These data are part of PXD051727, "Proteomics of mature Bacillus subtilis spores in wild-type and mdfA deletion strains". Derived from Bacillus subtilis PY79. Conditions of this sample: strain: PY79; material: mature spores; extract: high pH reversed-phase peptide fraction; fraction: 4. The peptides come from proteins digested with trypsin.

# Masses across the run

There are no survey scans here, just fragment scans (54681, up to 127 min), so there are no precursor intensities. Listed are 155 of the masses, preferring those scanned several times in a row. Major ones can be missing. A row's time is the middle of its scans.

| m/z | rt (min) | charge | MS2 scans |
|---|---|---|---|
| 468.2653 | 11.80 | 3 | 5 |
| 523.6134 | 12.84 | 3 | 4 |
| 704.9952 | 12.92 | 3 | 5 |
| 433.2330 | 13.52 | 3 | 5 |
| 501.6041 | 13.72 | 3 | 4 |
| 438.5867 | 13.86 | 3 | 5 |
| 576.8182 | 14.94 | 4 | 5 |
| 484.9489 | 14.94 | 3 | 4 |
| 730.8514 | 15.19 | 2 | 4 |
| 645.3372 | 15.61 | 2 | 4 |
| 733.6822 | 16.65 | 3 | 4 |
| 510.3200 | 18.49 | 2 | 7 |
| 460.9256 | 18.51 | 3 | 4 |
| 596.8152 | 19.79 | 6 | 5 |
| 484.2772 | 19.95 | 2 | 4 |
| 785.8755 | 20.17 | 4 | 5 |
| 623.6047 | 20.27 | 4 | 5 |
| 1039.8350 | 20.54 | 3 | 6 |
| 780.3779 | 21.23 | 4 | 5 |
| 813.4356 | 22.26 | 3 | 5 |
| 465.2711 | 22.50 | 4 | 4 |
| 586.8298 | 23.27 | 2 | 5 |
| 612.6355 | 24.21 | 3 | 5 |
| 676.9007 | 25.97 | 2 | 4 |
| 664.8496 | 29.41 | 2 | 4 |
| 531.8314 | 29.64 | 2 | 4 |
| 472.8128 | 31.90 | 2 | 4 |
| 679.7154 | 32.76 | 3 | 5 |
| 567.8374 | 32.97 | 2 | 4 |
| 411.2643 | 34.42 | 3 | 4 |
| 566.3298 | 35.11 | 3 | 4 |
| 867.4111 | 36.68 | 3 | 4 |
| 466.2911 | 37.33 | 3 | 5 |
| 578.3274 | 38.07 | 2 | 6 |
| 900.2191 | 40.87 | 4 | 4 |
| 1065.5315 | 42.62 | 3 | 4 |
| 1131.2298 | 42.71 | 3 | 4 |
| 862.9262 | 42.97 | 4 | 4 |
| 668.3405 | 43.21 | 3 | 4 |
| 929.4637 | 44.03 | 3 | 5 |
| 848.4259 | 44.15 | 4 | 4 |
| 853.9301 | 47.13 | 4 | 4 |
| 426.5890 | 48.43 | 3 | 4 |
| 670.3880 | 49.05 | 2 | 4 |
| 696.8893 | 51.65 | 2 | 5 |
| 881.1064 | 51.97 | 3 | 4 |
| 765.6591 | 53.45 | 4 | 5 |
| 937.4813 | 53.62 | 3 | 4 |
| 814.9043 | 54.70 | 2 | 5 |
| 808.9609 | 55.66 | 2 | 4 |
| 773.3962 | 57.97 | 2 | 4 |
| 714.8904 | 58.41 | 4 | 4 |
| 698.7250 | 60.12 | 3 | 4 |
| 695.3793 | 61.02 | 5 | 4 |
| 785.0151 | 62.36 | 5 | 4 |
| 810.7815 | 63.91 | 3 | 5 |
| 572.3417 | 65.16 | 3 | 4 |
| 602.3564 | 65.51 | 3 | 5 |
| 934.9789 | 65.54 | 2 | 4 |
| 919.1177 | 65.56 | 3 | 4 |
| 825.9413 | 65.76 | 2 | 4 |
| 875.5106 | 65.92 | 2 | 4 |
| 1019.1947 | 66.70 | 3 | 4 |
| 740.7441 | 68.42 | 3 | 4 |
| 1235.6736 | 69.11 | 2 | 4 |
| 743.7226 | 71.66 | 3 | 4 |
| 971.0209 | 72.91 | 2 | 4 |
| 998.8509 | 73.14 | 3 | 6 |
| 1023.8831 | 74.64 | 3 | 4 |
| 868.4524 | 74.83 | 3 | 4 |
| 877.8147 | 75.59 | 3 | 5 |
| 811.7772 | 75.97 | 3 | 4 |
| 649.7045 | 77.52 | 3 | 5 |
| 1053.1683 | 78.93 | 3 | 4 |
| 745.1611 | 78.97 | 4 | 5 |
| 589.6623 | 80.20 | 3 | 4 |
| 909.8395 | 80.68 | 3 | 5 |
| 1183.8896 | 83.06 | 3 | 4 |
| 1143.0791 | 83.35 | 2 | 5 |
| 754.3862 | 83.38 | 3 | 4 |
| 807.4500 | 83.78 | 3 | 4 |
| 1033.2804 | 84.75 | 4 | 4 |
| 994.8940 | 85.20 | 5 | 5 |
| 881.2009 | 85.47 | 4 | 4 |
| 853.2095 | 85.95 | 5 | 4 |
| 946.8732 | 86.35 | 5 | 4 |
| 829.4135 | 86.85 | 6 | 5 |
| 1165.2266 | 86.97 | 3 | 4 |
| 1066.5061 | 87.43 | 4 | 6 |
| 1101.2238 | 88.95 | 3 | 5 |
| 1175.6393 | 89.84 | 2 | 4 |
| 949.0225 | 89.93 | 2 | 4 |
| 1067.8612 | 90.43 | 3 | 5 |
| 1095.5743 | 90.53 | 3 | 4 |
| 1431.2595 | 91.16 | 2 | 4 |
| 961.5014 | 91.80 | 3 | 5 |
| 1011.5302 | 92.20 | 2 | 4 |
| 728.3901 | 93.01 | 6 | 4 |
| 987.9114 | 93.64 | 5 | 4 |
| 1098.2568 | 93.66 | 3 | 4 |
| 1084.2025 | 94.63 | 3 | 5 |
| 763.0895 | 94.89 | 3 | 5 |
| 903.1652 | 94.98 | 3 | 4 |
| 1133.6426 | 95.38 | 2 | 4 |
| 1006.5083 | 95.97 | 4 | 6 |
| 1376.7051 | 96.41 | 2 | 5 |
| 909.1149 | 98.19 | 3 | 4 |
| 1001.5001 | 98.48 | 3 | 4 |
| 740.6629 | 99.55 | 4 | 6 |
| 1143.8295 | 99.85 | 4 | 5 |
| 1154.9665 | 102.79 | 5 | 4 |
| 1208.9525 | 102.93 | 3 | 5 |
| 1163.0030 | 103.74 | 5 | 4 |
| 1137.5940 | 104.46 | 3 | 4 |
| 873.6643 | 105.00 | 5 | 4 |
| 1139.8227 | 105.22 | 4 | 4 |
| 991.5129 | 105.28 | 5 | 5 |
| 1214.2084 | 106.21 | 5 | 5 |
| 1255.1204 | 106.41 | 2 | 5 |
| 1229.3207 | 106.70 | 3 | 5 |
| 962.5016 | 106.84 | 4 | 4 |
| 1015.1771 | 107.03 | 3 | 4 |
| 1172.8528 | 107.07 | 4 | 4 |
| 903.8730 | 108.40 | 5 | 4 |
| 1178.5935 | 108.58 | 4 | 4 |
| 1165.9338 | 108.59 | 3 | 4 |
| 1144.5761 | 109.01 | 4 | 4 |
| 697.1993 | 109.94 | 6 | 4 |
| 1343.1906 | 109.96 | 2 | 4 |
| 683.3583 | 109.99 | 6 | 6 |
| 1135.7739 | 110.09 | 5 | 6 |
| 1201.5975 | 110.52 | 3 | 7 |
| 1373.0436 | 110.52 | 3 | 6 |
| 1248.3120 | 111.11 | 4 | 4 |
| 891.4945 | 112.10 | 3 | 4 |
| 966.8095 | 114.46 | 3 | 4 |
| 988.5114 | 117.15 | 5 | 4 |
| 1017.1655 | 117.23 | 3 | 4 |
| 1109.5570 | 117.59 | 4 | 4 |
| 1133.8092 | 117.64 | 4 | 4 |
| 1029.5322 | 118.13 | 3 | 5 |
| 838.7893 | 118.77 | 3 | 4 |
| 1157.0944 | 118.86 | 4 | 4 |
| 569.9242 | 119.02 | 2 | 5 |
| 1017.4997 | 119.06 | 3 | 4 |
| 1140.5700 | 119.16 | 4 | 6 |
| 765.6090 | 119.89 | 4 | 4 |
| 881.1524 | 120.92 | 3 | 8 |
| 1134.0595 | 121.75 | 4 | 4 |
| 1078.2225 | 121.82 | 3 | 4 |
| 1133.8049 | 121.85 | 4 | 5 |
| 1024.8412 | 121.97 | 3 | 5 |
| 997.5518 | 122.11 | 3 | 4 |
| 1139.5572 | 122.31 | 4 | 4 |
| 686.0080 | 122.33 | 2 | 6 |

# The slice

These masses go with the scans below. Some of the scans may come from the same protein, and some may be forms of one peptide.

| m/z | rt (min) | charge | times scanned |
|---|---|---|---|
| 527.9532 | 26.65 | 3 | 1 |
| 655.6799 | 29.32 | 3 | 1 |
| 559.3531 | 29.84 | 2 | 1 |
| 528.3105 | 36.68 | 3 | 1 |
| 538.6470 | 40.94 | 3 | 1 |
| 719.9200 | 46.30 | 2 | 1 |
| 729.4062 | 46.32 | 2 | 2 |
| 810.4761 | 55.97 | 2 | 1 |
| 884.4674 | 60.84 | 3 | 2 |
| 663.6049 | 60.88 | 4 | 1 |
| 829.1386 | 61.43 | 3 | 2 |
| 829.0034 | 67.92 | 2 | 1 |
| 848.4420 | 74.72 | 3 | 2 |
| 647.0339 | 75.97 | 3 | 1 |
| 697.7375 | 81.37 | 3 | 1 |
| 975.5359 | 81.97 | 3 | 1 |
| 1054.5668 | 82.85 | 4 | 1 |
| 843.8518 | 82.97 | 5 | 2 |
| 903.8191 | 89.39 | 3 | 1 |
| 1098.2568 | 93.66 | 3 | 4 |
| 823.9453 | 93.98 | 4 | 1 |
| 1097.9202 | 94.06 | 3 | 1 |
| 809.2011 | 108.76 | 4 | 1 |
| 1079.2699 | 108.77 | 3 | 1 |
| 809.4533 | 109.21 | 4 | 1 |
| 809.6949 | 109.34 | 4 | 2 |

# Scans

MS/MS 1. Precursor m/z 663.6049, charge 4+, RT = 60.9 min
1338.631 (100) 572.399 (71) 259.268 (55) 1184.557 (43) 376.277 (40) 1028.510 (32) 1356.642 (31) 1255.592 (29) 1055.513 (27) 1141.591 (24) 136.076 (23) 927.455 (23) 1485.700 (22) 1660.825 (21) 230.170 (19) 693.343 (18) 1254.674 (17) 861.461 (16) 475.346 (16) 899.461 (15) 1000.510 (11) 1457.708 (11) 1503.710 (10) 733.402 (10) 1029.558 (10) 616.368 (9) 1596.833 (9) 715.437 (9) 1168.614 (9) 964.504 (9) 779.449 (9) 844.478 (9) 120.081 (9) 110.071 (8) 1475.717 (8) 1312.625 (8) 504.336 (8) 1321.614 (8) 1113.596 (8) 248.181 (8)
Peak identities: 376.28 -> y1 +K(tmt), 475.35 -> y2 +V, 572.40 -> y3 +P, 693.34 -> b4, 927.46 -> b6 +PH, 1055.51 -> b7 +Q, 1184.56 -> b8 +E, 1255.59 -> b9 +A, 1356.64 -> b10 +T, 1503.71 -> b11 +F, 1338.63 -> b10-H2O, 1485.70 -> b11-H2O, 899.46 -> a6, 1475.72 -> a11, 110.07 -> Imm-H, 120.08 -> Imm-F, 136.08 -> Imm-Y, 230.17 -> tag ion
ID: (tmt)-YGENPHQEATFYQTALPVK(tmt) (confidence 0.99)

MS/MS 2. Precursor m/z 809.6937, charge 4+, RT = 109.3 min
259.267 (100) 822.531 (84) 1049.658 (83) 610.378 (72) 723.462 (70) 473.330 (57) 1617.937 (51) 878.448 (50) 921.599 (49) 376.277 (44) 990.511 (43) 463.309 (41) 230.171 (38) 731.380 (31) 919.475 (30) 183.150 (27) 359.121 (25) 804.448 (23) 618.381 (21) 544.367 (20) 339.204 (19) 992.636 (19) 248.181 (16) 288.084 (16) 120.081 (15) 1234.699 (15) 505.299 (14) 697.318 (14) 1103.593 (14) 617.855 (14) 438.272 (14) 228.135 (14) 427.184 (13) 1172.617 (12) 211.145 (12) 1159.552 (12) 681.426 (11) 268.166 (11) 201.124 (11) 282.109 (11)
Peak identities: 376.28 -> y1 +K(tmt), 473.33 -> y2 +P, 544.37 -> y3 +A, 681.43 -> y4 +H, 1234.70 -> y9, 617.86 -> y9++, 505.30 -> b2 +(tmt)-QF, 618.38 -> b3 +I, 804.45 -> b5 +GE, 919.48 -> b6 +N(deam), 990.51 -> b7 +A, 1103.59 -> b8 +L, 1172.62 -> b9-H2O, 120.08 -> Imm-F, 230.17 -> tag ion
ID: (tmt)-QFIGEN(deam)ALSIDLIN(deam)IEPLDDLHAPK(tmt) (confidence 0.65); (tmt)-QFIGEN(deam)ALSIDLINIEPLDDLHAPK(tmt) picked at isotope +1 (confidence 0.25)
Deamidation and a 13C precursor both add about 1 Da.

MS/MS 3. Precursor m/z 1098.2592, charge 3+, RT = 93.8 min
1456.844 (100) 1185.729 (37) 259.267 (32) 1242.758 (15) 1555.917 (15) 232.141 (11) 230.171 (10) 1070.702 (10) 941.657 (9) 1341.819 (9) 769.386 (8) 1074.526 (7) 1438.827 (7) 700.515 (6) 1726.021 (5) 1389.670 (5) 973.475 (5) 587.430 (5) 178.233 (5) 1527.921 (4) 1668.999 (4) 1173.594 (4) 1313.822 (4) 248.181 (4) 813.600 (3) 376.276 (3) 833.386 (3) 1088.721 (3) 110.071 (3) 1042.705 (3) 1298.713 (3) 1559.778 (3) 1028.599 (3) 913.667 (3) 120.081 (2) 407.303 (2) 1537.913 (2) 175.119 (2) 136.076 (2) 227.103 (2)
Peak identities: 175.12 -> y1 +R, 232.14 -> y2 +G, 833.39 -> y7, 587.43 -> b1 +(tmt)-K(tmt), 700.52 -> b2 +L, 813.60 -> b3 +L, 407.30 -> b3++, 941.66 -> b4 +Q, 1070.70 -> b5 +E, 1185.73 -> b6 +N(deam), 1242.76 -> b7 +G, 1341.82 -> b8 +V, 1456.84 -> b9 +D, 1555.92 -> b10 +V, 1669.00 -> b11 +I, 1726.02 -> b12 +G, 769.39 -> y7-CH4SO, 973.48 -> y9-CH4SO, 1074.53 -> y10-CH4SO, 1173.59 -> y11-CH4SO, 1389.67 -> y13-CH4SO, 1559.78 -> y15-CH4SO, 1438.83 -> b9-H2O, 1537.91 -> b10-H2O, 913.67 -> a4, 1042.71 -> a5, 1313.82 -> a8, 1527.92 -> a10, 227.10 -> internal PE, 120.08 -> Imm-F, 230.17 -> tag ion
ID: (tmt)-K(tmt)LLQEN(deam)GVDVIGISEVTGFPEIM(ox)DGR picked at isotope +1 (confidence 0.90)

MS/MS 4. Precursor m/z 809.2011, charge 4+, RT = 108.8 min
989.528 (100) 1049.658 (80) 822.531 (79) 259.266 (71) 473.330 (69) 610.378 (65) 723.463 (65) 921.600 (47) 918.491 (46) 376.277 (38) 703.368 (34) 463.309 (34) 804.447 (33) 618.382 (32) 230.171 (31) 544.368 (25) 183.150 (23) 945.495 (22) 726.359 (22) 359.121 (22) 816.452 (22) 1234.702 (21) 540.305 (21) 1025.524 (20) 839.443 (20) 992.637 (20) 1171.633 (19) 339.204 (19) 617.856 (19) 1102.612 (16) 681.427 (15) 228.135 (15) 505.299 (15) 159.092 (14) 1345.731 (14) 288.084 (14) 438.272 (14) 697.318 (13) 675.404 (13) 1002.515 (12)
Peak identities: 376.28 -> y1 +K(tmt), 473.33 -> y2 +P, 544.37 -> y3 +A, 681.43 -> y4 +H, 1234.70 -> y9, 617.86 -> y9++, 505.30 -> b2 +(tmt)-QF, 618.38 -> b3 +I, 675.40 -> b4 +G, 804.45 -> b5 +E, 918.49 -> b6 +N, 989.53 -> b7 +A, 1102.61 -> b8 +L, 1345.73 -> b22++, 1171.63 -> b9-H2O, 230.17 -> tag ion
ID: (tmt)-QFIGENALSIDLINIEPLDDLHAPK(tmt) (confidence 0.99)

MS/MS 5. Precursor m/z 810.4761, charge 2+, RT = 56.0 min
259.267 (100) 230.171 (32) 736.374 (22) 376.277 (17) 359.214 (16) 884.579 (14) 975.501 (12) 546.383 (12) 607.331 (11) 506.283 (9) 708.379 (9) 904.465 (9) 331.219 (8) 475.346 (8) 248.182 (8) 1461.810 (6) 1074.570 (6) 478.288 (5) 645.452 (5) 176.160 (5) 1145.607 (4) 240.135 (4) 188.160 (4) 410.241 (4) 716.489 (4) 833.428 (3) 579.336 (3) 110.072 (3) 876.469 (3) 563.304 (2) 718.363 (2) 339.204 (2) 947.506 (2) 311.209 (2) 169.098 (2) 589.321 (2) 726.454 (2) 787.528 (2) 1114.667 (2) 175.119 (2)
Peak identities: 376.28 -> y1 +K(tmt), 475.35 -> y2 +V, 546.38 -> y3 +A, 645.45 -> y4 +V, 716.49 -> y5 +A, 787.53 -> y6 +A, 884.58 -> y7 +P, 1114.67 -> y9 +TE, 359.21 -> b1 +(tmt)-E, 506.28 -> b2 +F, 607.33 -> b3 +T, 736.37 -> b4 +E, 833.43 -> b5 +P, 904.47 -> b6 +A, 975.50 -> b7 +A, 1074.57 -> b8 +V, 1145.61 -> b9 +A, 589.32 -> b3-H2O, 718.36 -> b4-H2O, 331.22 -> a1, 478.29 -> a2, 579.34 -> a3, 708.38 -> a4, 876.47 -> a6, 947.51 -> a7, 169.10 -> internal PA, 240.14 -> internal PAA, 339.20 -> internal PAAV, 410.24 -> internal PAAVA, 230.17 -> tag ion
ID: (tmt)-EFTEPAAVAVK(tmt) (confidence 0.99)

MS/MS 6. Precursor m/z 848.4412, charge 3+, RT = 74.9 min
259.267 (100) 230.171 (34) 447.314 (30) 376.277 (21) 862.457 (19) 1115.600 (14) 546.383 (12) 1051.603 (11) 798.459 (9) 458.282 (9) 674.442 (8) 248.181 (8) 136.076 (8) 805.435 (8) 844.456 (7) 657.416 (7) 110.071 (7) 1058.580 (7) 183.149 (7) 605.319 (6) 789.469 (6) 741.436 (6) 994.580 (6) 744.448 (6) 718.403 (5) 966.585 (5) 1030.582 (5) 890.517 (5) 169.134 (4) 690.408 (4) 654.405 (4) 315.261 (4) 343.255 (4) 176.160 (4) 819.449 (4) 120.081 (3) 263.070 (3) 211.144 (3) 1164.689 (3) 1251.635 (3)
Peak identities: 376.28 -> y1 +K(tmt), 447.31 -> y2 +A, 546.38 -> y3 +V, 674.44 -> y4 +Q, 789.47 -> y5 +D, 890.52 -> y6 +T, 343.26 -> b1 +(tmt)-L, 458.28 -> b2 +D, 605.32 -> b3 +M(ox), 718.40 -> b4 +L, 805.44 -> b5 +S, 862.46 -> b6 +G, 1058.58 -> b8 +PV, 1115.60 -> b9 +G, 657.42 -> y4-NH3, 654.41 -> b4-CH4SO, 741.44 -> b5-CH4SO, 798.46 -> b6-CH4SO, 994.58 -> b8-CH4SO, 1051.60 -> b9-CH4SO, 1164.69 -> b10-CH4SO, 315.26 -> a1, 690.41 -> a4, 1030.58 -> a8, 263.07 -> internal DM(ox), 136.08 -> Imm-Y, 230.17 -> tag ion
ID: (tmt)-LDM(ox)LSGPVGIYDM(ox)TDQVAK(tmt) (confidence 0.99)

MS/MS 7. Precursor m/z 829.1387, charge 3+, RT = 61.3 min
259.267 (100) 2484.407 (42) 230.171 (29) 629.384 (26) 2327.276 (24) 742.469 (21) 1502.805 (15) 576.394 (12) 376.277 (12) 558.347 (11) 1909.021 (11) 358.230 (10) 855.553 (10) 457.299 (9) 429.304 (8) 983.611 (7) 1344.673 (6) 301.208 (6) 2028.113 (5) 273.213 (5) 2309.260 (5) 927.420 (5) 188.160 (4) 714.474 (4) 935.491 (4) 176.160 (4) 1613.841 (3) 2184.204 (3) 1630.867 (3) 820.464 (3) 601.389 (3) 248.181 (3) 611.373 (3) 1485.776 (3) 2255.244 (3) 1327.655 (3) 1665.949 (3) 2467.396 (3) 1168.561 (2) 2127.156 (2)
Peak identities: 376.28 -> y1 +K(tmt), 576.39 -> y3 +SI, 820.46 -> y5 +ED, 935.49 -> y6 +D, 1502.81 -> y12, 1630.87 -> y13 +Q, 301.21 -> b1 +(tmt)-A, 358.23 -> b2 +G, 457.30 -> b3 +V, 558.35 -> b4 +T, 629.38 -> b5 +A, 742.47 -> b6 +I, 855.55 -> b7 +I, 983.61 -> b8 +Q, 1665.95 -> b15, 1485.78 -> y12-NH3, 1613.84 -> y13-NH3, 611.37 -> b5-H2O, 273.21 -> a1, 429.30 -> a3, 601.39 -> a5, 714.47 -> a6, 230.17 -> tag ion
ID: (tmt)-AGVTAIIQPGGSIRDEDSIK(tmt) (confidence 0.99)

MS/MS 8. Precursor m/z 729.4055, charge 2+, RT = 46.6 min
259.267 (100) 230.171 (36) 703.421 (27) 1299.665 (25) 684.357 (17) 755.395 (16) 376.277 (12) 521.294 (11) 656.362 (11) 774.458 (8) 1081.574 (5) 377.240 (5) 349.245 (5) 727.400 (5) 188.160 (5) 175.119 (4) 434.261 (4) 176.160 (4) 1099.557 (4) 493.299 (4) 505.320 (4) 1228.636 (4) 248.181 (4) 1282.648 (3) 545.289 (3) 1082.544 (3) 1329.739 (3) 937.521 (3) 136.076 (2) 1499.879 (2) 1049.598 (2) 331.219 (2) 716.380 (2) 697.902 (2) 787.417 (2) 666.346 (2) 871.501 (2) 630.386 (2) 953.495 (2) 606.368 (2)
Peak identities: 376.28 -> y1 +K(tmt), 505.32 -> y2 +E, 606.37 -> y3 +T, 703.42 -> y4 +P, 774.46 -> y5 +A, 937.52 -> y6 +Y, 1081.57 -> y8 +GS, 377.24 -> b1 +(tmt)-F, 434.26 -> b2 +G, 521.29 -> b3 +S, 684.36 -> b4 +Y, 755.40 -> b5 +A, 953.50 -> b7 +PT, 1082.54 -> b8 +E, 666.35 -> b4-H2O, 349.25 -> a1, 493.30 -> a3, 656.36 -> a4, 727.40 -> a5, 136.08 -> Imm-Y, 230.17 -> tag ion
ID: (tmt)-FGSYAPTEK(tmt) (confidence 0.99)

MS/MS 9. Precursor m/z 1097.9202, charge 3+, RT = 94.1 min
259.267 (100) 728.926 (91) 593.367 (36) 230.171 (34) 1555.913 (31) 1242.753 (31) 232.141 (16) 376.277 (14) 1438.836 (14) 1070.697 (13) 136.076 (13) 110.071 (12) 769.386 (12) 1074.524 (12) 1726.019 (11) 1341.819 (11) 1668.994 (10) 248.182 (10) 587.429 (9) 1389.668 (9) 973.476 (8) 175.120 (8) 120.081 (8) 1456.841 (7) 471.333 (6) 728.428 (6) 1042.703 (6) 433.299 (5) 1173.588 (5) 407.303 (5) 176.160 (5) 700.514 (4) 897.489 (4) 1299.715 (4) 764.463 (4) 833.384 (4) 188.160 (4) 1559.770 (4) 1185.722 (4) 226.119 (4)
Peak identities: 175.12 -> y1 +R, 232.14 -> y2 +G, 833.38 -> y7, 587.43 -> b1 +(tmt)-K(tmt), 700.51 -> b2 +L, 407.30 -> b3++ +L, 471.33 -> b4++ +Q, 1070.70 -> b5 +E, 1185.72 -> b6 +N(deam), 593.37 -> b6++, 1242.75 -> b7 +G, 1341.82 -> b8 +V, 1456.84 -> b9 +N(deam), 728.93 -> b9++, 1555.91 -> b10 +V, 1668.99 -> b11 +I, 1726.02 -> b12 +G, 769.39 -> y7-CH4SO, 973.48 -> y9-CH4SO, 1074.52 -> y10-CH4SO, 1173.59 -> y11-CH4SO, 1389.67 -> y13-CH4SO, 1559.77 -> y15-CH4SO, 1438.84 -> b9-H2O, 1042.70 -> a5, 120.08 -> Imm-F, 230.17 -> tag ion
ID: (tmt)-K(tmt)LLQEN(deam)GVN(deam)VIGISEVTGFPEIM(ox)DGR (confidence 0.99)

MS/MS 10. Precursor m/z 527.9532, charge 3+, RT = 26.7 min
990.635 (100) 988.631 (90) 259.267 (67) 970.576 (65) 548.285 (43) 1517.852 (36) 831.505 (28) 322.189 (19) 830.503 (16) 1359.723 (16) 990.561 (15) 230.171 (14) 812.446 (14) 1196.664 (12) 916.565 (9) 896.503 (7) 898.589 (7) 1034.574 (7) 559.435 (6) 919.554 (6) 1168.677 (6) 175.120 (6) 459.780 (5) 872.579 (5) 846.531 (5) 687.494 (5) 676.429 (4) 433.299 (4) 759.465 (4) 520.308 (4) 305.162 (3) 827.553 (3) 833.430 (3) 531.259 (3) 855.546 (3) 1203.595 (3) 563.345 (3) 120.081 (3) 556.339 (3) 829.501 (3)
Peak identities: 175.12 -> y1 +R, 322.19 -> y2 +F, 548.29 -> y4 +PE, 919.55 -> b5, 1034.57 -> b6 +D, 305.16 -> y2-NH3, 531.26 -> y4-NH3, 855.55 -> b5-CH4SO, 970.58 -> b6-CH4SO, 559.44 -> a1, 687.49 -> a3, 120.08 -> Imm-F, 230.17 -> tag ion
ID: (tmt)-K(tmt)GAGM(ox)DPEFR (confidence 0.90)

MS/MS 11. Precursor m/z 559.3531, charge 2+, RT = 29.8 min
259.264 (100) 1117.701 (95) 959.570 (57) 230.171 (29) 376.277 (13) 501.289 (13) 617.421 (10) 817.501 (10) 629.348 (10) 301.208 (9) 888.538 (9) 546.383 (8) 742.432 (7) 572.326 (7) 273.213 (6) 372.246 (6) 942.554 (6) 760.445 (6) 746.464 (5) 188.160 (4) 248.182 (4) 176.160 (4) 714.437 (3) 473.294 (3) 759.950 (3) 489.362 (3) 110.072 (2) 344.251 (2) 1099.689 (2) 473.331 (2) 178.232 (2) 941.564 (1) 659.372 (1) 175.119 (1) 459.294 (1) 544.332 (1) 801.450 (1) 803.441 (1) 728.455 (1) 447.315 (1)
Peak identities: 376.28 -> y1 +K(tmt), 489.36 -> y2 +L, 546.38 -> y3 +G, 617.42 -> y4 +A, 746.46 -> y5 +E, 817.50 -> y6 +A, 301.21 -> b1 +(tmt)-A, 372.25 -> b2 +A, 501.29 -> b3 +E, 572.33 -> b4 +A, 629.35 -> b5 +G, 742.43 -> b6 +L, 728.46 -> y5-H2O, 273.21 -> a1, 344.25 -> a2, 473.29 -> a3, 544.33 -> a4, 714.44 -> a6, 1117.70 -> precursor, 230.17 -> tag ion
ID: (tmt)-AAEAGLK(tmt) (confidence 0.99)

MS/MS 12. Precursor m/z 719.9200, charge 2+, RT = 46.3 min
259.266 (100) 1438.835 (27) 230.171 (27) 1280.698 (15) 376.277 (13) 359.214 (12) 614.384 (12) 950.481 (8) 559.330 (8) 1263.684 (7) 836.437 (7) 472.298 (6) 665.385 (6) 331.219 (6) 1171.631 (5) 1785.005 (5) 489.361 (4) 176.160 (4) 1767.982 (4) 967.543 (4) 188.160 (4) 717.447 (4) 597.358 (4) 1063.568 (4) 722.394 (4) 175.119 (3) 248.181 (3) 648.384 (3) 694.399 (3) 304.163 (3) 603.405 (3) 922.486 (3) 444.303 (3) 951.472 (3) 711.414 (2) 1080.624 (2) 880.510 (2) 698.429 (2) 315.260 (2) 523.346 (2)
Peak identities: 376.28 -> y1 +K(tmt), 489.36 -> y2 +I, 603.41 -> y3 +N, 717.45 -> y4 +N, 880.51 -> y5 +Y, 967.54 -> y6 +S, 1080.62 -> y7 +L, 359.21 -> b1 +(tmt)-E, 472.30 -> b2 +L, 559.33 -> b3 +S, 722.39 -> b4 +Y, 836.44 -> b5 +N, 950.48 -> b6 +N, 1063.57 -> b7 +I, 331.22 -> a1, 444.30 -> a2, 694.40 -> a4, 922.49 -> a6, 711.41 -> precursor-NH3++, 1438.84 -> precursor, 230.17 -> tag ion
ID: (tmt)-ELSYNNIK(tmt) (confidence 0.99)

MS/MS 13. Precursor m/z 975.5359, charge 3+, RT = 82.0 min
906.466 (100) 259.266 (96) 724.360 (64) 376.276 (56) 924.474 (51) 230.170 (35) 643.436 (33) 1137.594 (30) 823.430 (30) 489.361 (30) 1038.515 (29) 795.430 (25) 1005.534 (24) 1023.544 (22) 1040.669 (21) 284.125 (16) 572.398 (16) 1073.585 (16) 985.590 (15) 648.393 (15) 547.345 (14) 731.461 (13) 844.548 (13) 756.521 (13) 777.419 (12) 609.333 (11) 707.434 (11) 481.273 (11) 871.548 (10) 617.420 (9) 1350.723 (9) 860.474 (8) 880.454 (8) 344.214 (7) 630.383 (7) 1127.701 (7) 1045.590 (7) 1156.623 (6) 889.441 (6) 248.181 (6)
Peak identities: 376.28 -> y1 +K(tmt), 489.36 -> y2 +I, 617.42 -> y3 +Q, 731.46 -> y4 +N, 844.55 -> y5 +L, 1040.67 -> y7 +PV, 1127.70 -> y8 +S, 344.21 -> b1 +(tmt)-N, 481.27 -> b2 +H, 609.33 -> b3 +Q, 724.36 -> b4 +D, 823.43 -> b5 +V, 924.47 -> b6 +T, 1023.54 -> b7 +V, 1350.72 -> b10 +IVD, 906.47 -> b6-H2O, 1005.53 -> b7-H2O, 795.43 -> a5, 284.13 -> internal DPA, 230.17 -> tag ion
ID: (tmt)-NHQDVTVIVDPADYSPVLNQIK(tmt) picked at isotope +1 (confidence 0.99)

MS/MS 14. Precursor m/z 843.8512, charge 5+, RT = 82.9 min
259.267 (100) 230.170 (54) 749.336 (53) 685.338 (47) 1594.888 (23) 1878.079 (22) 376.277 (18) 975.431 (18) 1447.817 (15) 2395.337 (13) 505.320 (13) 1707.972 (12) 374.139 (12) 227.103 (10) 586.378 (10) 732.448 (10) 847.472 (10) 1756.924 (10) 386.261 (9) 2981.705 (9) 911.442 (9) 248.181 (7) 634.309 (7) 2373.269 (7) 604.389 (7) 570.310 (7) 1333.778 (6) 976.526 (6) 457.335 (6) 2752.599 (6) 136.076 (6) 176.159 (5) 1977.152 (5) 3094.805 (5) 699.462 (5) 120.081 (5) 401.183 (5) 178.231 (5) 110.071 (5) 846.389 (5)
Peak identities: 376.28 -> y1 +K(tmt), 505.32 -> y2 +E, 604.39 -> y3 +V, 732.45 -> y4 +Q, 847.47 -> y5 +D, 976.53 -> y6 +E, 1333.78 -> y7 +K(tmt), 1447.82 -> y8 +N, 1594.89 -> y9 +F, 1707.97 -> y10 +L, 1878.08 -> y12 +GL, 1977.15 -> y13 +V, 2395.34 -> y17, 2752.60 -> y18 +K(tmt), 634.31 -> b4, 749.34 -> b5 +D, 846.39 -> b6 +P, 975.43 -> b7 +E, 586.38 -> y3-H2O, 570.31 -> b4-CH4SO, 685.34 -> b5-CH4SO, 1756.92 -> b12-CH4SO, 227.10 -> internal PE, 374.14 -> internal PEM(ox), 457.34 -> internal VK(tmt), 699.46 -> internal IEVK(tmt), 120.08 -> Imm-F, 136.08 -> Imm-Y, 230.17 -> tag ion
ID: (tmt)-M(ox)AGEDPEM(ox)IEVK(tmt)PGYTVGLLFNK(tmt)EDQVEK(tmt) (confidence 0.99)

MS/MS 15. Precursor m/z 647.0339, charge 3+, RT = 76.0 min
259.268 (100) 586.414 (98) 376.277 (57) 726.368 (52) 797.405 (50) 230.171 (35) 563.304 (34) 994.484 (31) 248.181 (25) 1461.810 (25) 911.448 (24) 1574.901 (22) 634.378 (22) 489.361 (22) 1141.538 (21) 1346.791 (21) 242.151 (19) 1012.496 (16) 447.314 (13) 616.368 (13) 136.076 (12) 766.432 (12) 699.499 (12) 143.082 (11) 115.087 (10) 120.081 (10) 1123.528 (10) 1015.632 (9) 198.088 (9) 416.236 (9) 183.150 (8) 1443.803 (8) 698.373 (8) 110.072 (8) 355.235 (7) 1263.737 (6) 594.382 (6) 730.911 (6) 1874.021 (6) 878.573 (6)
Peak identities: 376.28 -> y1 +K(tmt), 489.36 -> y2 +L, 586.41 -> y3 +P, 699.50 -> y4 +I, 416.24 -> b2 +(tmt)-DA, 563.30 -> b3 +F, 726.37 -> b4 +Y, 797.41 -> b5 +A, 911.45 -> b6 +N, 1012.50 -> b7 +T, 1141.54 -> b8 +E, 994.48 -> b7-H2O, 1123.53 -> b8-H2O, 698.37 -> a4, 120.08 -> Imm-F, 136.08 -> Imm-Y, 230.17 -> tag ion
ID: (tmt)-DAFYANTEVIPLK(tmt) (confidence 0.99)

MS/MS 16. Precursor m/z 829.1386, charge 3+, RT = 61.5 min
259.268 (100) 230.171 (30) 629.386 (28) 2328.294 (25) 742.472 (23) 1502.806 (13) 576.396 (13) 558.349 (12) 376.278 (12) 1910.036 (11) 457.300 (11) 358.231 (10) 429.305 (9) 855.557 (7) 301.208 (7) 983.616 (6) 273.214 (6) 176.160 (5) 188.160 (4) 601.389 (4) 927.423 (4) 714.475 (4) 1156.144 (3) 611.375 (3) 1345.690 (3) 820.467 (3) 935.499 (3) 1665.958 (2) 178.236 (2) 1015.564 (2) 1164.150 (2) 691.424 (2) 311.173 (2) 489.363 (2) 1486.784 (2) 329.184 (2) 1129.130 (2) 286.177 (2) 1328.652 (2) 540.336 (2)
Same precursor as scan 7 and at about the same time. The peaks in common include that scan's b7, b8, b15, y1, y3, y5, y6 and y12.
Peak identities: 376.28 -> y1 +K(tmt), 489.36 -> y2 +I, 576.40 -> y3 +S, 691.42 -> y4 +D, 820.47 -> y5 +E, 935.50 -> y6 +D, 1502.81 -> y12, 301.21 -> b1 +(tmt)-A, 358.23 -> b2 +G, 457.30 -> b3 +V, 558.35 -> b4 +T, 629.39 -> b5 +A, 742.47 -> b6 +I, 855.56 -> b7 +I, 983.62 -> b8 +Q, 1665.96 -> b15, 1910.04 -> b17 +ED, 540.34 -> b4-H2O, 611.38 -> b5-H2O, 273.21 -> a1, 429.31 -> a3, 601.39 -> a5, 714.48 -> a6, 286.18 -> internal TAI, 329.18 -> internal GVTA, 230.17 -> tag ion
ID: (tmt)-AGVTAIIQPGGSIRDEDSIK(tmt) (confidence 0.99)

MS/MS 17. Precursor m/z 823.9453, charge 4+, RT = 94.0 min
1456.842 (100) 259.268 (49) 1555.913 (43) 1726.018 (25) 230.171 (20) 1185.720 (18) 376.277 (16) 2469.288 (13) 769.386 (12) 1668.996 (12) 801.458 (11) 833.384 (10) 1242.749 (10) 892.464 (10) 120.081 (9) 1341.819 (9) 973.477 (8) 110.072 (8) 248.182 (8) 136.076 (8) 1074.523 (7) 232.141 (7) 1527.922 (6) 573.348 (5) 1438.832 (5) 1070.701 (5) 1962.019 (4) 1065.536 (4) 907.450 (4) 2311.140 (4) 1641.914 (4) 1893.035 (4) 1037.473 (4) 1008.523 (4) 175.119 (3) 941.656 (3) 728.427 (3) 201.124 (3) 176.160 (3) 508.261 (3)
Peak identities: 175.12 -> y1 +R, 232.14 -> y2 +G, 833.38 -> y7, 1037.47 -> y9 +GF, 941.66 -> b4, 1070.70 -> b5 +E, 1185.72 -> b6 +N(deam), 1242.75 -> b7 +G, 1341.82 -> b8 +V, 1456.84 -> b9 +D, 1555.91 -> b10 +V, 1669.00 -> b11 +I, 1726.02 -> b12 +G, 769.39 -> y7-CH4SO, 973.48 -> y9-CH4SO, 1074.52 -> y10-CH4SO, 1438.83 -> b9-H2O, 1527.92 -> a10, 201.12 -> internal IS, 120.08 -> Imm-F, 230.17 -> tag ion
ID: (tmt)-K(tmt)LLQEN(deam)GVDVIGISEVTGFPEIM(ox)DGR picked at isotope +1 (confidence 0.90)

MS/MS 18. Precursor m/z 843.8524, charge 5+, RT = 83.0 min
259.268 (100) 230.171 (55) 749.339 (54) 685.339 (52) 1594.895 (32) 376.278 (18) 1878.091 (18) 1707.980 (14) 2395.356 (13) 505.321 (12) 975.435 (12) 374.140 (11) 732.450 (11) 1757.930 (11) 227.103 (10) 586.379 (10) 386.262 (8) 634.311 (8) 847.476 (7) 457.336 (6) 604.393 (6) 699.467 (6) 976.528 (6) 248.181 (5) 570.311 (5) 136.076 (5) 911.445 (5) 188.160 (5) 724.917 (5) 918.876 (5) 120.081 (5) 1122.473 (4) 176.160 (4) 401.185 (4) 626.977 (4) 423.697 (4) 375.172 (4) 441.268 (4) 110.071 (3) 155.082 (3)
The same precursor as scan 14 and at about the same time. Recurring here: that scan's y3, y4, y5, y6, y9, y10, y12 and y17.
Peak identities: 376.28 -> y1 +K(tmt), 505.32 -> y2 +E, 604.39 -> y3 +V, 732.45 -> y4 +Q, 847.48 -> y5 +D, 976.53 -> y6 +E, 1594.90 -> y9 +FNK(tmt), 1707.98 -> y10 +L, 1878.09 -> y12 +GL, 2395.36 -> y17, 634.31 -> b4, 749.34 -> b5 +D, 975.44 -> b7 +PE, 1122.47 -> b8 +M(ox), 586.38 -> y3-H2O, 441.27 -> b3-CH4SO, 570.31 -> b4-CH4SO, 685.34 -> b5-CH4SO, 155.08 -> internal PG, 227.10 -> internal PE, 374.14 -> internal PEM(ox), 457.34 -> internal VK(tmt), 699.47 -> internal IEVK(tmt), 120.08 -> Imm-F, 136.08 -> Imm-Y, 230.17 -> tag ion
ID: (tmt)-M(ox)AGEDPEM(ox)IEVK(tmt)PGYTVGLLFNK(tmt)EDQVEK(tmt) (confidence 0.99)

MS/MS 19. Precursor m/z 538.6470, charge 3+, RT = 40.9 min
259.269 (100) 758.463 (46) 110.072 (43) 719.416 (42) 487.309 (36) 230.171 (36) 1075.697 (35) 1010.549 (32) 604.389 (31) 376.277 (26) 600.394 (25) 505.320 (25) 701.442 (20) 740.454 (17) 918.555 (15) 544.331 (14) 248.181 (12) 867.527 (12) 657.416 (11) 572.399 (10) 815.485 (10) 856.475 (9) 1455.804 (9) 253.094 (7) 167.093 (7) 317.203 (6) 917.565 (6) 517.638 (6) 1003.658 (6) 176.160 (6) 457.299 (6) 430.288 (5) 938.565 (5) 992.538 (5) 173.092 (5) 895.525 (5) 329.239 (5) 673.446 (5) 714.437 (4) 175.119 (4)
Peak identities: 376.28 -> y1 +K(tmt), 505.32 -> y2 +E, 604.39 -> y3 +V, 719.42 -> y4 +D, 856.48 -> y5 +H, 317.20 -> b1 +(tmt)-S, 430.29 -> b2 +L, 487.31 -> b3 +G, 600.39 -> b4 +L, 701.44 -> b5 +T, 758.46 -> b6 +G, 895.53 -> b7 +H, 1010.55 -> b8 +D, 740.45 -> b6-H2O, 992.54 -> b8-H2O, 572.40 -> a4, 673.45 -> a5, 867.53 -> a7, 253.09 -> internal HD, 110.07 -> Imm-H, 230.17 -> tag ion
ID: (tmt)-SLGLTGHDVEK(tmt) (confidence 0.99)

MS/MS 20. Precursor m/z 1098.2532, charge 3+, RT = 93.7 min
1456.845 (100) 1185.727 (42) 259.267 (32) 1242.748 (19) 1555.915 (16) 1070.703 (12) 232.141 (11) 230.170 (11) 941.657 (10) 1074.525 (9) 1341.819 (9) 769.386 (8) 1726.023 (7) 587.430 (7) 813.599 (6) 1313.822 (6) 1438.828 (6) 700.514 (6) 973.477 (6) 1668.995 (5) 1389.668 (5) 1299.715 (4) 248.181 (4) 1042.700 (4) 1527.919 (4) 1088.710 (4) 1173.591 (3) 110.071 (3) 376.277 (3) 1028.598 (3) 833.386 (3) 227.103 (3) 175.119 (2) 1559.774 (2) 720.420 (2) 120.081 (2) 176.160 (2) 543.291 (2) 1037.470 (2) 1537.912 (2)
Peak identities: 175.12 -> y1 +R, 232.14 -> y2 +G, 833.39 -> y7, 1037.47 -> y9 +GF, 587.43 -> b1 +(tmt)-K(tmt), 700.51 -> b2 +L, 813.60 -> b3 +L, 941.66 -> b4 +Q, 1070.70 -> b5 +E, 1185.73 -> b6 +N(deam), 1242.75 -> b7 +G, 1341.82 -> b8 +V, 1456.85 -> b9 +D, 1555.92 -> b10 +V, 1669.00 -> b11 +I, 1726.02 -> b12 +G, 543.29 -> y5-CH4SO, 769.39 -> y7-CH4SO, 973.48 -> y9-CH4SO, 1074.53 -> y10-CH4SO, 1173.59 -> y11-CH4SO, 1389.67 -> y13-CH4SO, 1559.77 -> y15-CH4SO, 1438.83 -> b9-H2O, 720.42 -> b9-NH3++, 1537.91 -> b10-H2O, 1042.70 -> a5, 1313.82 -> a8, 1527.92 -> a10, 227.10 -> internal PE, 120.08 -> Imm-F, 230.17 -> tag ion
ID: (tmt)-K(tmt)LLQEN(deam)GVDVIGISEVTGFPEIM(ox)DGR picked at isotope +1 (confidence 0.90)

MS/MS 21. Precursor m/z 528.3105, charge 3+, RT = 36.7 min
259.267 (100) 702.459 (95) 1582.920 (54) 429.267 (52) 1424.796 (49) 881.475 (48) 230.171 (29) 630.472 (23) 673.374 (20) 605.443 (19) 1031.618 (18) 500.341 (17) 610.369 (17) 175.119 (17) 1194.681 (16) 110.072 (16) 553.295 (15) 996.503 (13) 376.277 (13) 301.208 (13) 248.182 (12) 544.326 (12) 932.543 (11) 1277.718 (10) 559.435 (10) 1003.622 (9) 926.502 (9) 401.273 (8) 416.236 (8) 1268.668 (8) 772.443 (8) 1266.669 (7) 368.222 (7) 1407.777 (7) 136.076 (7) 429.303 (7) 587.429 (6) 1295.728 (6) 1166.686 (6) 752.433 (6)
Peak identities: 175.12 -> y1 +R, 752.43 -> y6, 881.48 -> y7 +E, 996.50 -> y8 +N(deam), 587.43 -> b1 +(tmt)-K(tmt), 702.46 -> b2 +N(deam), 932.54 -> b4 +ET, 1031.62 -> b5 +V, 1194.68 -> b6 +Y, 1295.73 -> b7 +T, 1277.72 -> b7-H2O, 559.44 -> a1, 1003.62 -> a5, 1166.69 -> a6, 1582.92 -> precursor, 136.08 -> Imm-Y, 230.17 -> tag ion
ID: (tmt)-K(tmt)N(deam)ETVYTIR (confidence 0.99)

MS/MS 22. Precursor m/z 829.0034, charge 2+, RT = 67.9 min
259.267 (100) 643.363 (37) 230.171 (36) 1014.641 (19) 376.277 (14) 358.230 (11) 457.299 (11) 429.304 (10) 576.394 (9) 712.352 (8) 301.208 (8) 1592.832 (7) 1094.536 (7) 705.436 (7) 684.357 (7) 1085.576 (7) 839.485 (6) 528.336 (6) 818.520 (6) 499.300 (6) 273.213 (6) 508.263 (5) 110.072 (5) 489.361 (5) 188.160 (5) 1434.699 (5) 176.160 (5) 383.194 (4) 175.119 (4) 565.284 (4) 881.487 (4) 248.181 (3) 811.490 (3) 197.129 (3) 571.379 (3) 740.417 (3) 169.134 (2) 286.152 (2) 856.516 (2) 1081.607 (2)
Peak identities: 376.28 -> y1 +K(tmt), 489.36 -> y2 +L, 576.39 -> y3 +S, 705.44 -> y4 +E, 818.52 -> y5 +I, 1014.64 -> y7 +PV, 301.21 -> b1 +(tmt)-A, 358.23 -> b2 +G, 457.30 -> b3 +V, 528.34 -> b4 +A, 643.36 -> b5 +D, 740.42 -> b6 +P, 839.49 -> b7 +V, 1081.61 -> b9 +IE, 273.21 -> a1, 429.30 -> a3, 811.49 -> a7, 169.13 -> internal PV-CO, 197.13 -> internal PV, 383.19 -> internal VADP, 230.17 -> tag ion
ID: (tmt)-AGVADPVIESLK(tmt) (confidence 0.99)

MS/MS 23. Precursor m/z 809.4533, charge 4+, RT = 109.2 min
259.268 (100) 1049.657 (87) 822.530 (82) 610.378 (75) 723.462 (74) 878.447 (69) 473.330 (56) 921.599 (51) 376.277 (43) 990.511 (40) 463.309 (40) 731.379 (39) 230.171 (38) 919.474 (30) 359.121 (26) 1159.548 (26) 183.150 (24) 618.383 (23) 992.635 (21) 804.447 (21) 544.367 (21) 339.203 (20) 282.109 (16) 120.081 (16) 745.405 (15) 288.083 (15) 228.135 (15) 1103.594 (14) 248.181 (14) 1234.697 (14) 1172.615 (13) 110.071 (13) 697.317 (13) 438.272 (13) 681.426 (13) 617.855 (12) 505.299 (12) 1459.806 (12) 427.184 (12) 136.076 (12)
Compared with scan 4, the neutral mass is about 1.01 Da heavier. Recurring here: that scan's b3, b5, y1, y2, y3, y4, y9 and y9++.
Peak identities: 376.28 -> y1 +K(tmt), 473.33 -> y2 +P, 544.37 -> y3 +A, 681.43 -> y4 +H, 1234.70 -> y9, 617.86 -> y9++, 505.30 -> b2 +(tmt)-QF, 618.38 -> b3 +I, 804.45 -> b5 +GE, 919.47 -> b6 +N(deam), 990.51 -> b7 +A, 1103.59 -> b8 +L, 1459.81 -> y11-NH3, 1172.62 -> b9-H2O, 110.07 -> Imm-H, 120.08 -> Imm-F, 230.17 -> tag ion
ID: (tmt)-QFIGEN(deam)ALSIDLINIEPLDDLHAPK(tmt) (confidence 0.90)

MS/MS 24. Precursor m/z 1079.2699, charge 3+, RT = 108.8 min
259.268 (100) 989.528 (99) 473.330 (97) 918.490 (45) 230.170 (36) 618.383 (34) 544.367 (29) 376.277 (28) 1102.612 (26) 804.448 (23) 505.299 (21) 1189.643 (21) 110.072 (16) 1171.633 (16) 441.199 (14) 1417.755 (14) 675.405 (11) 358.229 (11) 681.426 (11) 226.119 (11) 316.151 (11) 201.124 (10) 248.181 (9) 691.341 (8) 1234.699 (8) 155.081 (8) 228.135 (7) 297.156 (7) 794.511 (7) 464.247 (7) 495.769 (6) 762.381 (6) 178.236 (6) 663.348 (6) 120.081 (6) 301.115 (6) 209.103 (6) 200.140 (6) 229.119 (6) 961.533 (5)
Peak identities: 376.28 -> y1 +K(tmt), 473.33 -> y2 +P, 544.37 -> y3 +A, 681.43 -> y4 +H, 794.51 -> y5 +L, 1234.70 -> y9, 358.23 -> b1 +(tmt)-Q, 505.30 -> b2 +F, 618.38 -> b3 +I, 675.41 -> b4 +G, 804.45 -> b5 +E, 918.49 -> b6 +N, 989.53 -> b7 +A, 1102.61 -> b8 +L, 1189.64 -> b9 +S, 1417.76 -> b11 +ID, 1171.63 -> b9-H2O, 961.53 -> a7, 200.14 -> internal IN-CO, 201.12 -> internal LS, 209.10 -> internal HA, 228.14 -> internal IN, 229.12 -> internal ID, 301.12 -> internal GEN, 316.15 -> internal SID, 441.20 -> internal PLDD, 691.34 -> internal PLDDLH, 110.07 -> Imm-H, 120.08 -> Imm-F, 230.17 -> tag ion
ID: (tmt)-QFIGENALSIDLINIEPLDDLHAPK(tmt) picked at isotope +2 (confidence 0.95)

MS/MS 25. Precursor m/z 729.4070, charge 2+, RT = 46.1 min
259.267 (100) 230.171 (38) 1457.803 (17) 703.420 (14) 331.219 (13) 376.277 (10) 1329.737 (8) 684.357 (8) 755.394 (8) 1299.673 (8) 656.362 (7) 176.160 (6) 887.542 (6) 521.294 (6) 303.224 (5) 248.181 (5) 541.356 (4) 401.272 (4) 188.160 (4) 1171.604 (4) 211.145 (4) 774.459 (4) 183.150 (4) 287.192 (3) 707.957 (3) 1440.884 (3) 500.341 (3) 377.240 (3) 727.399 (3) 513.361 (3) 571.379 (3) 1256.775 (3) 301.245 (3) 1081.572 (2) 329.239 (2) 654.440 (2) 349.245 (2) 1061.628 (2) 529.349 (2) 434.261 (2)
Same precursor as scan 8. The peaks in common include that scan's b2, b3, b4, b5, y1, y4, y5 and y8.
Peak identities: 376.28 -> y1 +K(tmt), 703.42 -> y4 +PTE, 774.46 -> y5 +A, 1081.57 -> y8 +GSY, 377.24 -> b1 +(tmt)-F, 434.26 -> b2 +G, 521.29 -> b3 +S, 684.36 -> b4 +Y, 755.39 -> b5 +A, 349.25 -> a1, 656.36 -> a4, 727.40 -> a5, 1457.80 -> precursor, 230.17 -> tag ion
ID: (tmt)-FGSYAPTEK(tmt) (confidence 0.99)

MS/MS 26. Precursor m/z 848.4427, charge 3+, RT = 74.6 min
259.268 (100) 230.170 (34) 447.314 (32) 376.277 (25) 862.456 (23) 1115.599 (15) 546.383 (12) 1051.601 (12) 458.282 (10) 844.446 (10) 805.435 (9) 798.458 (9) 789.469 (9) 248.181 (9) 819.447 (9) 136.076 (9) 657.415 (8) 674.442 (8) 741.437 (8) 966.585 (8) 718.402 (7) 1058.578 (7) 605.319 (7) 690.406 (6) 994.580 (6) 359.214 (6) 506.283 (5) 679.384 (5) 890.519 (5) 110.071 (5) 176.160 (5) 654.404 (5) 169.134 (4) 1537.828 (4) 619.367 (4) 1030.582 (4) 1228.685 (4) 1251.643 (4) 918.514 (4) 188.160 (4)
Same precursor as scan 6 and at about the same time. The peaks in common include that scan's b8, b9, y1, y2, y3, y4, y5 and y6.
Peak identities: 376.28 -> y1 +K(tmt), 447.31 -> y2 +A, 546.38 -> y3 +V, 674.44 -> y4 +Q, 789.47 -> y5 +D, 890.52 -> y6 +T, 458.28 -> b2 +(tmt)-LD, 605.32 -> b3 +M(ox), 718.40 -> b4 +L, 805.44 -> b5 +S, 862.46 -> b6 +G, 1058.58 -> b8 +PV, 1115.60 -> b9 +G, 1228.69 -> b10 +I, 657.42 -> y4-NH3, 1251.64 -> y9-CH4SO, 654.40 -> b4-CH4SO, 741.44 -> b5-CH4SO, 798.46 -> b6-CH4SO, 844.45 -> b6-H2O, 994.58 -> b8-CH4SO, 1051.60 -> b9-CH4SO, 690.41 -> a4, 1030.58 -> a8, 136.08 -> Imm-Y, 230.17 -> tag ion
ID: (tmt)-LDM(ox)LSGPVGIYDM(ox)TDQVAK(tmt) (confidence 0.99)

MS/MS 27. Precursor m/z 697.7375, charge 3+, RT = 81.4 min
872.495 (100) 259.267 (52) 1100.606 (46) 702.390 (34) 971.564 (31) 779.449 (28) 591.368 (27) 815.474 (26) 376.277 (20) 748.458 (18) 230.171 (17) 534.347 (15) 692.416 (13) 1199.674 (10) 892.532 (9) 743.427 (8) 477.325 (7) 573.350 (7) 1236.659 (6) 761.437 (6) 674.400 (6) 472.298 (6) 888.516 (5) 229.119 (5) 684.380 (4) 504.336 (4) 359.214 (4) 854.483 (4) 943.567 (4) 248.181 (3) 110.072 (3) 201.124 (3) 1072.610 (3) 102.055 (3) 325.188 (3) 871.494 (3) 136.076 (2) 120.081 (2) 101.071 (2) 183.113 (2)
Peak identities: 376.28 -> y1 +K(tmt), 477.33 -> y2 +T, 534.35 -> y3 +G, 591.37 -> y4 +G, 692.42 -> y5 +T, 779.45 -> y6 +S, 892.53 -> y7 +I, 359.21 -> b1 +(tmt)-E, 472.30 -> b2 +L, 573.35 -> b3 +T, 702.39 -> b4 +E, 815.47 -> b5 +L, 872.50 -> b6 +G, 971.56 -> b7 +V, 1100.61 -> b8 +E, 1199.67 -> b9 +V, 674.40 -> y5-H2O, 761.44 -> y6-H2O, 684.38 -> b4-H2O, 854.48 -> b6-H2O, 943.57 -> a7, 1072.61 -> a8, 183.11 -> internal IS-H2O, 201.12 -> internal IS, 229.12 -> internal VE, 102.06 -> Imm-E, 230.17 -> tag ion
ID: (tmt)-ELTELGVEVISTGGTK(tmt) (confidence 0.99)

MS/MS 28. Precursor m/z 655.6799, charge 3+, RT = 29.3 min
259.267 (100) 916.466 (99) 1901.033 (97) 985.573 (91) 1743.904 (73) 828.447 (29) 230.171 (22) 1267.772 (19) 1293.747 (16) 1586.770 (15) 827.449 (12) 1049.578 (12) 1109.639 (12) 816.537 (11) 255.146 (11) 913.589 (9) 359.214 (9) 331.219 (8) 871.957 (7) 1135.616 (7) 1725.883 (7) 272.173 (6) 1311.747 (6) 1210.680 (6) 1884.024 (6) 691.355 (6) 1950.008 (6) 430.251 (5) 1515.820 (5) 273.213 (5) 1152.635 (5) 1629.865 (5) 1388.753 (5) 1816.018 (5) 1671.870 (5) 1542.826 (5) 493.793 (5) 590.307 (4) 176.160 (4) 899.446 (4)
Peak identities: 272.17 -> y2 +PR, 590.31 -> y5 +FGN, 691.36 -> y6 +T, 916.47 -> y8 +PQ, 1388.75 -> y10 +K(tmt)D, 359.21 -> b1 +(tmt)-E, 430.25 -> b2 +A, 1049.58 -> b5 +M(ox)K(tmt)D, 255.15 -> y2-NH3, 899.45 -> y8-NH3, 1542.83 -> y12-CH4SO, 985.57 -> b5-CH4SO, 1210.68 -> b7-CH4SO, 1515.82 -> b10-CH4SO, 1629.87 -> b11-CH4SO, 331.22 -> a1, 230.17 -> tag ion
ID: (tmt)-EAM(ox)K(tmt)DPQTFGNPR (confidence 0.99)

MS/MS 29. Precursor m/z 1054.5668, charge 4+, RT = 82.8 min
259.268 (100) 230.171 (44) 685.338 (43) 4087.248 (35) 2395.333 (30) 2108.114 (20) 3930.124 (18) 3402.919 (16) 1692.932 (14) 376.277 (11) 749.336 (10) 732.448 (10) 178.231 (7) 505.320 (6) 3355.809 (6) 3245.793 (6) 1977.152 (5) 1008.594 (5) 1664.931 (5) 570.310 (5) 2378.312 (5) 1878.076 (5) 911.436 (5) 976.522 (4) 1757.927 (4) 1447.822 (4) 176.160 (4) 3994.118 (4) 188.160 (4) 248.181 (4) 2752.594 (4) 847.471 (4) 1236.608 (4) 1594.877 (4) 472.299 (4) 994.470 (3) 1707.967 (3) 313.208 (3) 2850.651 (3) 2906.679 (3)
Same neutral mass as scan 18, in a different charge state and at about the same time. The peaks in common include that scan's y2, y4, y5, y6, y9, y10, y12 and y17.
Peak identities: 376.28 -> y1 +K(tmt), 505.32 -> y2 +E, 732.45 -> y4 +QV, 847.47 -> y5 +D, 976.52 -> y6 +E, 1447.82 -> y8 +NK(tmt), 1594.88 -> y9 +F, 1707.97 -> y10 +L, 1878.08 -> y12 +GL, 1977.15 -> y13 +V, 2395.33 -> y17, 2752.59 -> y18 +K(tmt), 749.34 -> b5, 2378.31 -> y17-NH3, 3402.92 -> y24-CH4SO, 570.31 -> b4-CH4SO, 685.34 -> b5-CH4SO, 911.44 -> b7-CH4SO, 230.17 -> tag ion
ID: (tmt)-M(ox)AGEDPEM(ox)IEVK(tmt)PGYTVGLLFNK(tmt)EDQVEK(tmt) (confidence 0.90)

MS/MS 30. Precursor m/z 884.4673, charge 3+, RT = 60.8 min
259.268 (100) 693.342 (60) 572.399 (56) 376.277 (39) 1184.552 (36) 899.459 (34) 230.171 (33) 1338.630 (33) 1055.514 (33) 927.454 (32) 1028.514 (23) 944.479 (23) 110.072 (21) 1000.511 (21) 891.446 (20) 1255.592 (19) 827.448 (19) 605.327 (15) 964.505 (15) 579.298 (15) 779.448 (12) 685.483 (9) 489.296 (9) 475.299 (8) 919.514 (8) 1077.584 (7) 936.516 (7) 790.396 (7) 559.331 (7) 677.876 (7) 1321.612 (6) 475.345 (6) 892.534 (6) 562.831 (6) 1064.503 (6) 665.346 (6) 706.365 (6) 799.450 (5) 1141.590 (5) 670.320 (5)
The same neutral mass as scan 1, in a different charge state and at about the same time. The peaks in common include that scan's b4, b6, b7, b8, b9, y1, y2 and y3.
Peak identities: 376.28 -> y1 +K(tmt), 475.35 -> y2 +V, 572.40 -> y3 +P, 685.48 -> y4 +L, 579.30 -> b3 +(tmt)-YGE, 693.34 -> b4 +N, 790.40 -> b5 +P, 927.45 -> b6 +H, 1055.51 -> b7 +Q, 1184.55 -> b8 +E, 1255.59 -> b9 +A, 1338.63 -> b10-H2O, 665.35 -> a4, 899.46 -> a6, 110.07 -> Imm-H, 230.17 -> tag ion
ID: (tmt)-YGENPHQEATFYQTALPVK(tmt) (confidence 0.99)

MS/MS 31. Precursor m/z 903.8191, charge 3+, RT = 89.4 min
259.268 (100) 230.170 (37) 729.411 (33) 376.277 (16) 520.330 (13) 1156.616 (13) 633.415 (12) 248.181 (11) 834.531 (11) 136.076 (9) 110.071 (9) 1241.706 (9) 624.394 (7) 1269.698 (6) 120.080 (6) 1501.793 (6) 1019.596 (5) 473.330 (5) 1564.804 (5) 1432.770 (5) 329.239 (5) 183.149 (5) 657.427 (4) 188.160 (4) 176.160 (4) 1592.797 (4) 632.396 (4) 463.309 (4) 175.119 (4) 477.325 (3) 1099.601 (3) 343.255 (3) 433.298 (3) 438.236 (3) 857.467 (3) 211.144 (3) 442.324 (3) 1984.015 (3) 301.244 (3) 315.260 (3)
Peak identities: 376.28 -> y1 +K(tmt), 463.31 -> y2 +S, 520.33 -> y3 +G, 633.42 -> y4 +L, 1019.60 -> y8, 136.08 -> Imm-Y, 230.17 -> tag ion
ID: (tmt)-DRLNQIEGIYC(cam)VGSEILGSK(tmt) (confidence 0.90)

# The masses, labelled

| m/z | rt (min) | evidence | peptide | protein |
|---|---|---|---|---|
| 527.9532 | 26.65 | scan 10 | (tmt)-K(tmt)GAGM(ox)DPEFR | speA |
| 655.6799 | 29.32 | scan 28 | (tmt)-EAM(ox)K(tmt)DPQTFGNPR | gbsB |
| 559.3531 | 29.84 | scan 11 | (tmt)-AAEAGLK(tmt) | rasP (or a close relative) |
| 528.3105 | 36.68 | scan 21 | (tmt)-K(tmt)N(deam)ETVYTIR | rasP |
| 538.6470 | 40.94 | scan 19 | (tmt)-SLGLTGHDVEK(tmt) | speA |
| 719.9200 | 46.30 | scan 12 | (tmt)-ELSYNNIK(tmt) | purH |
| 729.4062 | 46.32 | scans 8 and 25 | (tmt)-FGSYAPTEK(tmt) | rasP |
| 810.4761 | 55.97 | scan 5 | (tmt)-EFTEPAAVAVK(tmt) | purH |
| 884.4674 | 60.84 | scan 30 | (tmt)-YGENPHQEATFYQTALPVK(tmt) | purH |
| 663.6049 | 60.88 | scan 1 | (tmt)-YGENPHQEATFYQTALPVK(tmt) | purH |
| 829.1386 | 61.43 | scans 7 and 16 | (tmt)-AGVTAIIQPGGSIRDEDSIK(tmt) | purH |
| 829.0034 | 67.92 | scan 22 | (tmt)-AGVADPVIESLK(tmt) | gbsB |
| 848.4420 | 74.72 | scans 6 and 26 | (tmt)-LDM(ox)LSGPVGIYDM(ox)TDQVAK(tmt) | rasP |
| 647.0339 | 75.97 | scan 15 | (tmt)-DAFYANTEVIPLK(tmt) | speA |
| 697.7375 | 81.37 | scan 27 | (tmt)-ELTELGVEVISTGGTK(tmt) | purH |
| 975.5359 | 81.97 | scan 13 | (tmt)-NHQDVTVIVDPADYSPVLNQIK(tmt) picked at isotope +1 | purH |
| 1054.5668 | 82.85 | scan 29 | (tmt)-M(ox)AGEDPEM(ox)IEVK(tmt)PGYTVGLLFNK(tmt)EDQVEK(tmt) | rasP |
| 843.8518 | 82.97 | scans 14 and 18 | (tmt)-M(ox)AGEDPEM(ox)IEVK(tmt)PGYTVGLLFNK(tmt)EDQVEK(tmt) | rasP |
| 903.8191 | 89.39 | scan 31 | (tmt)-DRLNQIEGIYC(cam)VGSEILGSK(tmt) | speA |
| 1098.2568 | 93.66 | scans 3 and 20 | (tmt)-K(tmt)LLQEN(deam)GVDVIGISEVTGFPEIM(ox)DGR picked at isotope +1 | purH |
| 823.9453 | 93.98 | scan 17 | (tmt)-K(tmt)LLQEN(deam)GVDVIGISEVTGFPEIM(ox)DGR picked at isotope +1 | purH |
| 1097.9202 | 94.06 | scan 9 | (tmt)-K(tmt)LLQEN(deam)GVN(deam)VIGISEVTGFPEIM(ox)DGR | a variant or close relative of purH |
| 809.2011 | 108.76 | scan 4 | (tmt)-QFIGENALSIDLINIEPLDDLHAPK(tmt) | speA |
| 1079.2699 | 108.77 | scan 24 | (tmt)-QFIGENALSIDLINIEPLDDLHAPK(tmt) picked at isotope +2 | speA |
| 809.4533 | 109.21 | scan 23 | (tmt)-QFIGEN(deam)ALSIDLINIEPLDDLHAPK(tmt) | speA |
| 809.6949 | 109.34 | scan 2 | (tmt)-QFIGEN(deam)ALSIDLIN(deam)IEPLDDLHAPK(tmt) (uncertain) | speA |

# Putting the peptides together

- Scans 1, 3, 5, 7, 9, 12, 13, 16, 17, 20, 27 and 30: 8 peptides of Bifunctional purine biosynthesis protein PurH (purH, P12048) or of its close relatives.
- Scans 2, 4, 10, 15, 19, 23, 24 and 31: 5 peptides of Arginine decarboxylase (speA, P21885). These scans cover residues 30-64, 296-315, 331-341 and 412-424 of its 490 residues.
- Scans 6, 8, 11, 14, 18, 21, 25, 26 and 29: 5 peptides of Regulator of sigma-W protease RasP (rasP, O31754). These scans cover residues 51-59, 69-97, 215-221, 283-291 and 325-343 of its 422 residues. 1 of the peptides could also come from a close relative.
- Scans 22 and 28: 2 peptides of Choline dehydrogenase (gbsB, P71017). These scans cover residues 55-66 and 368-380 of its 402 residues.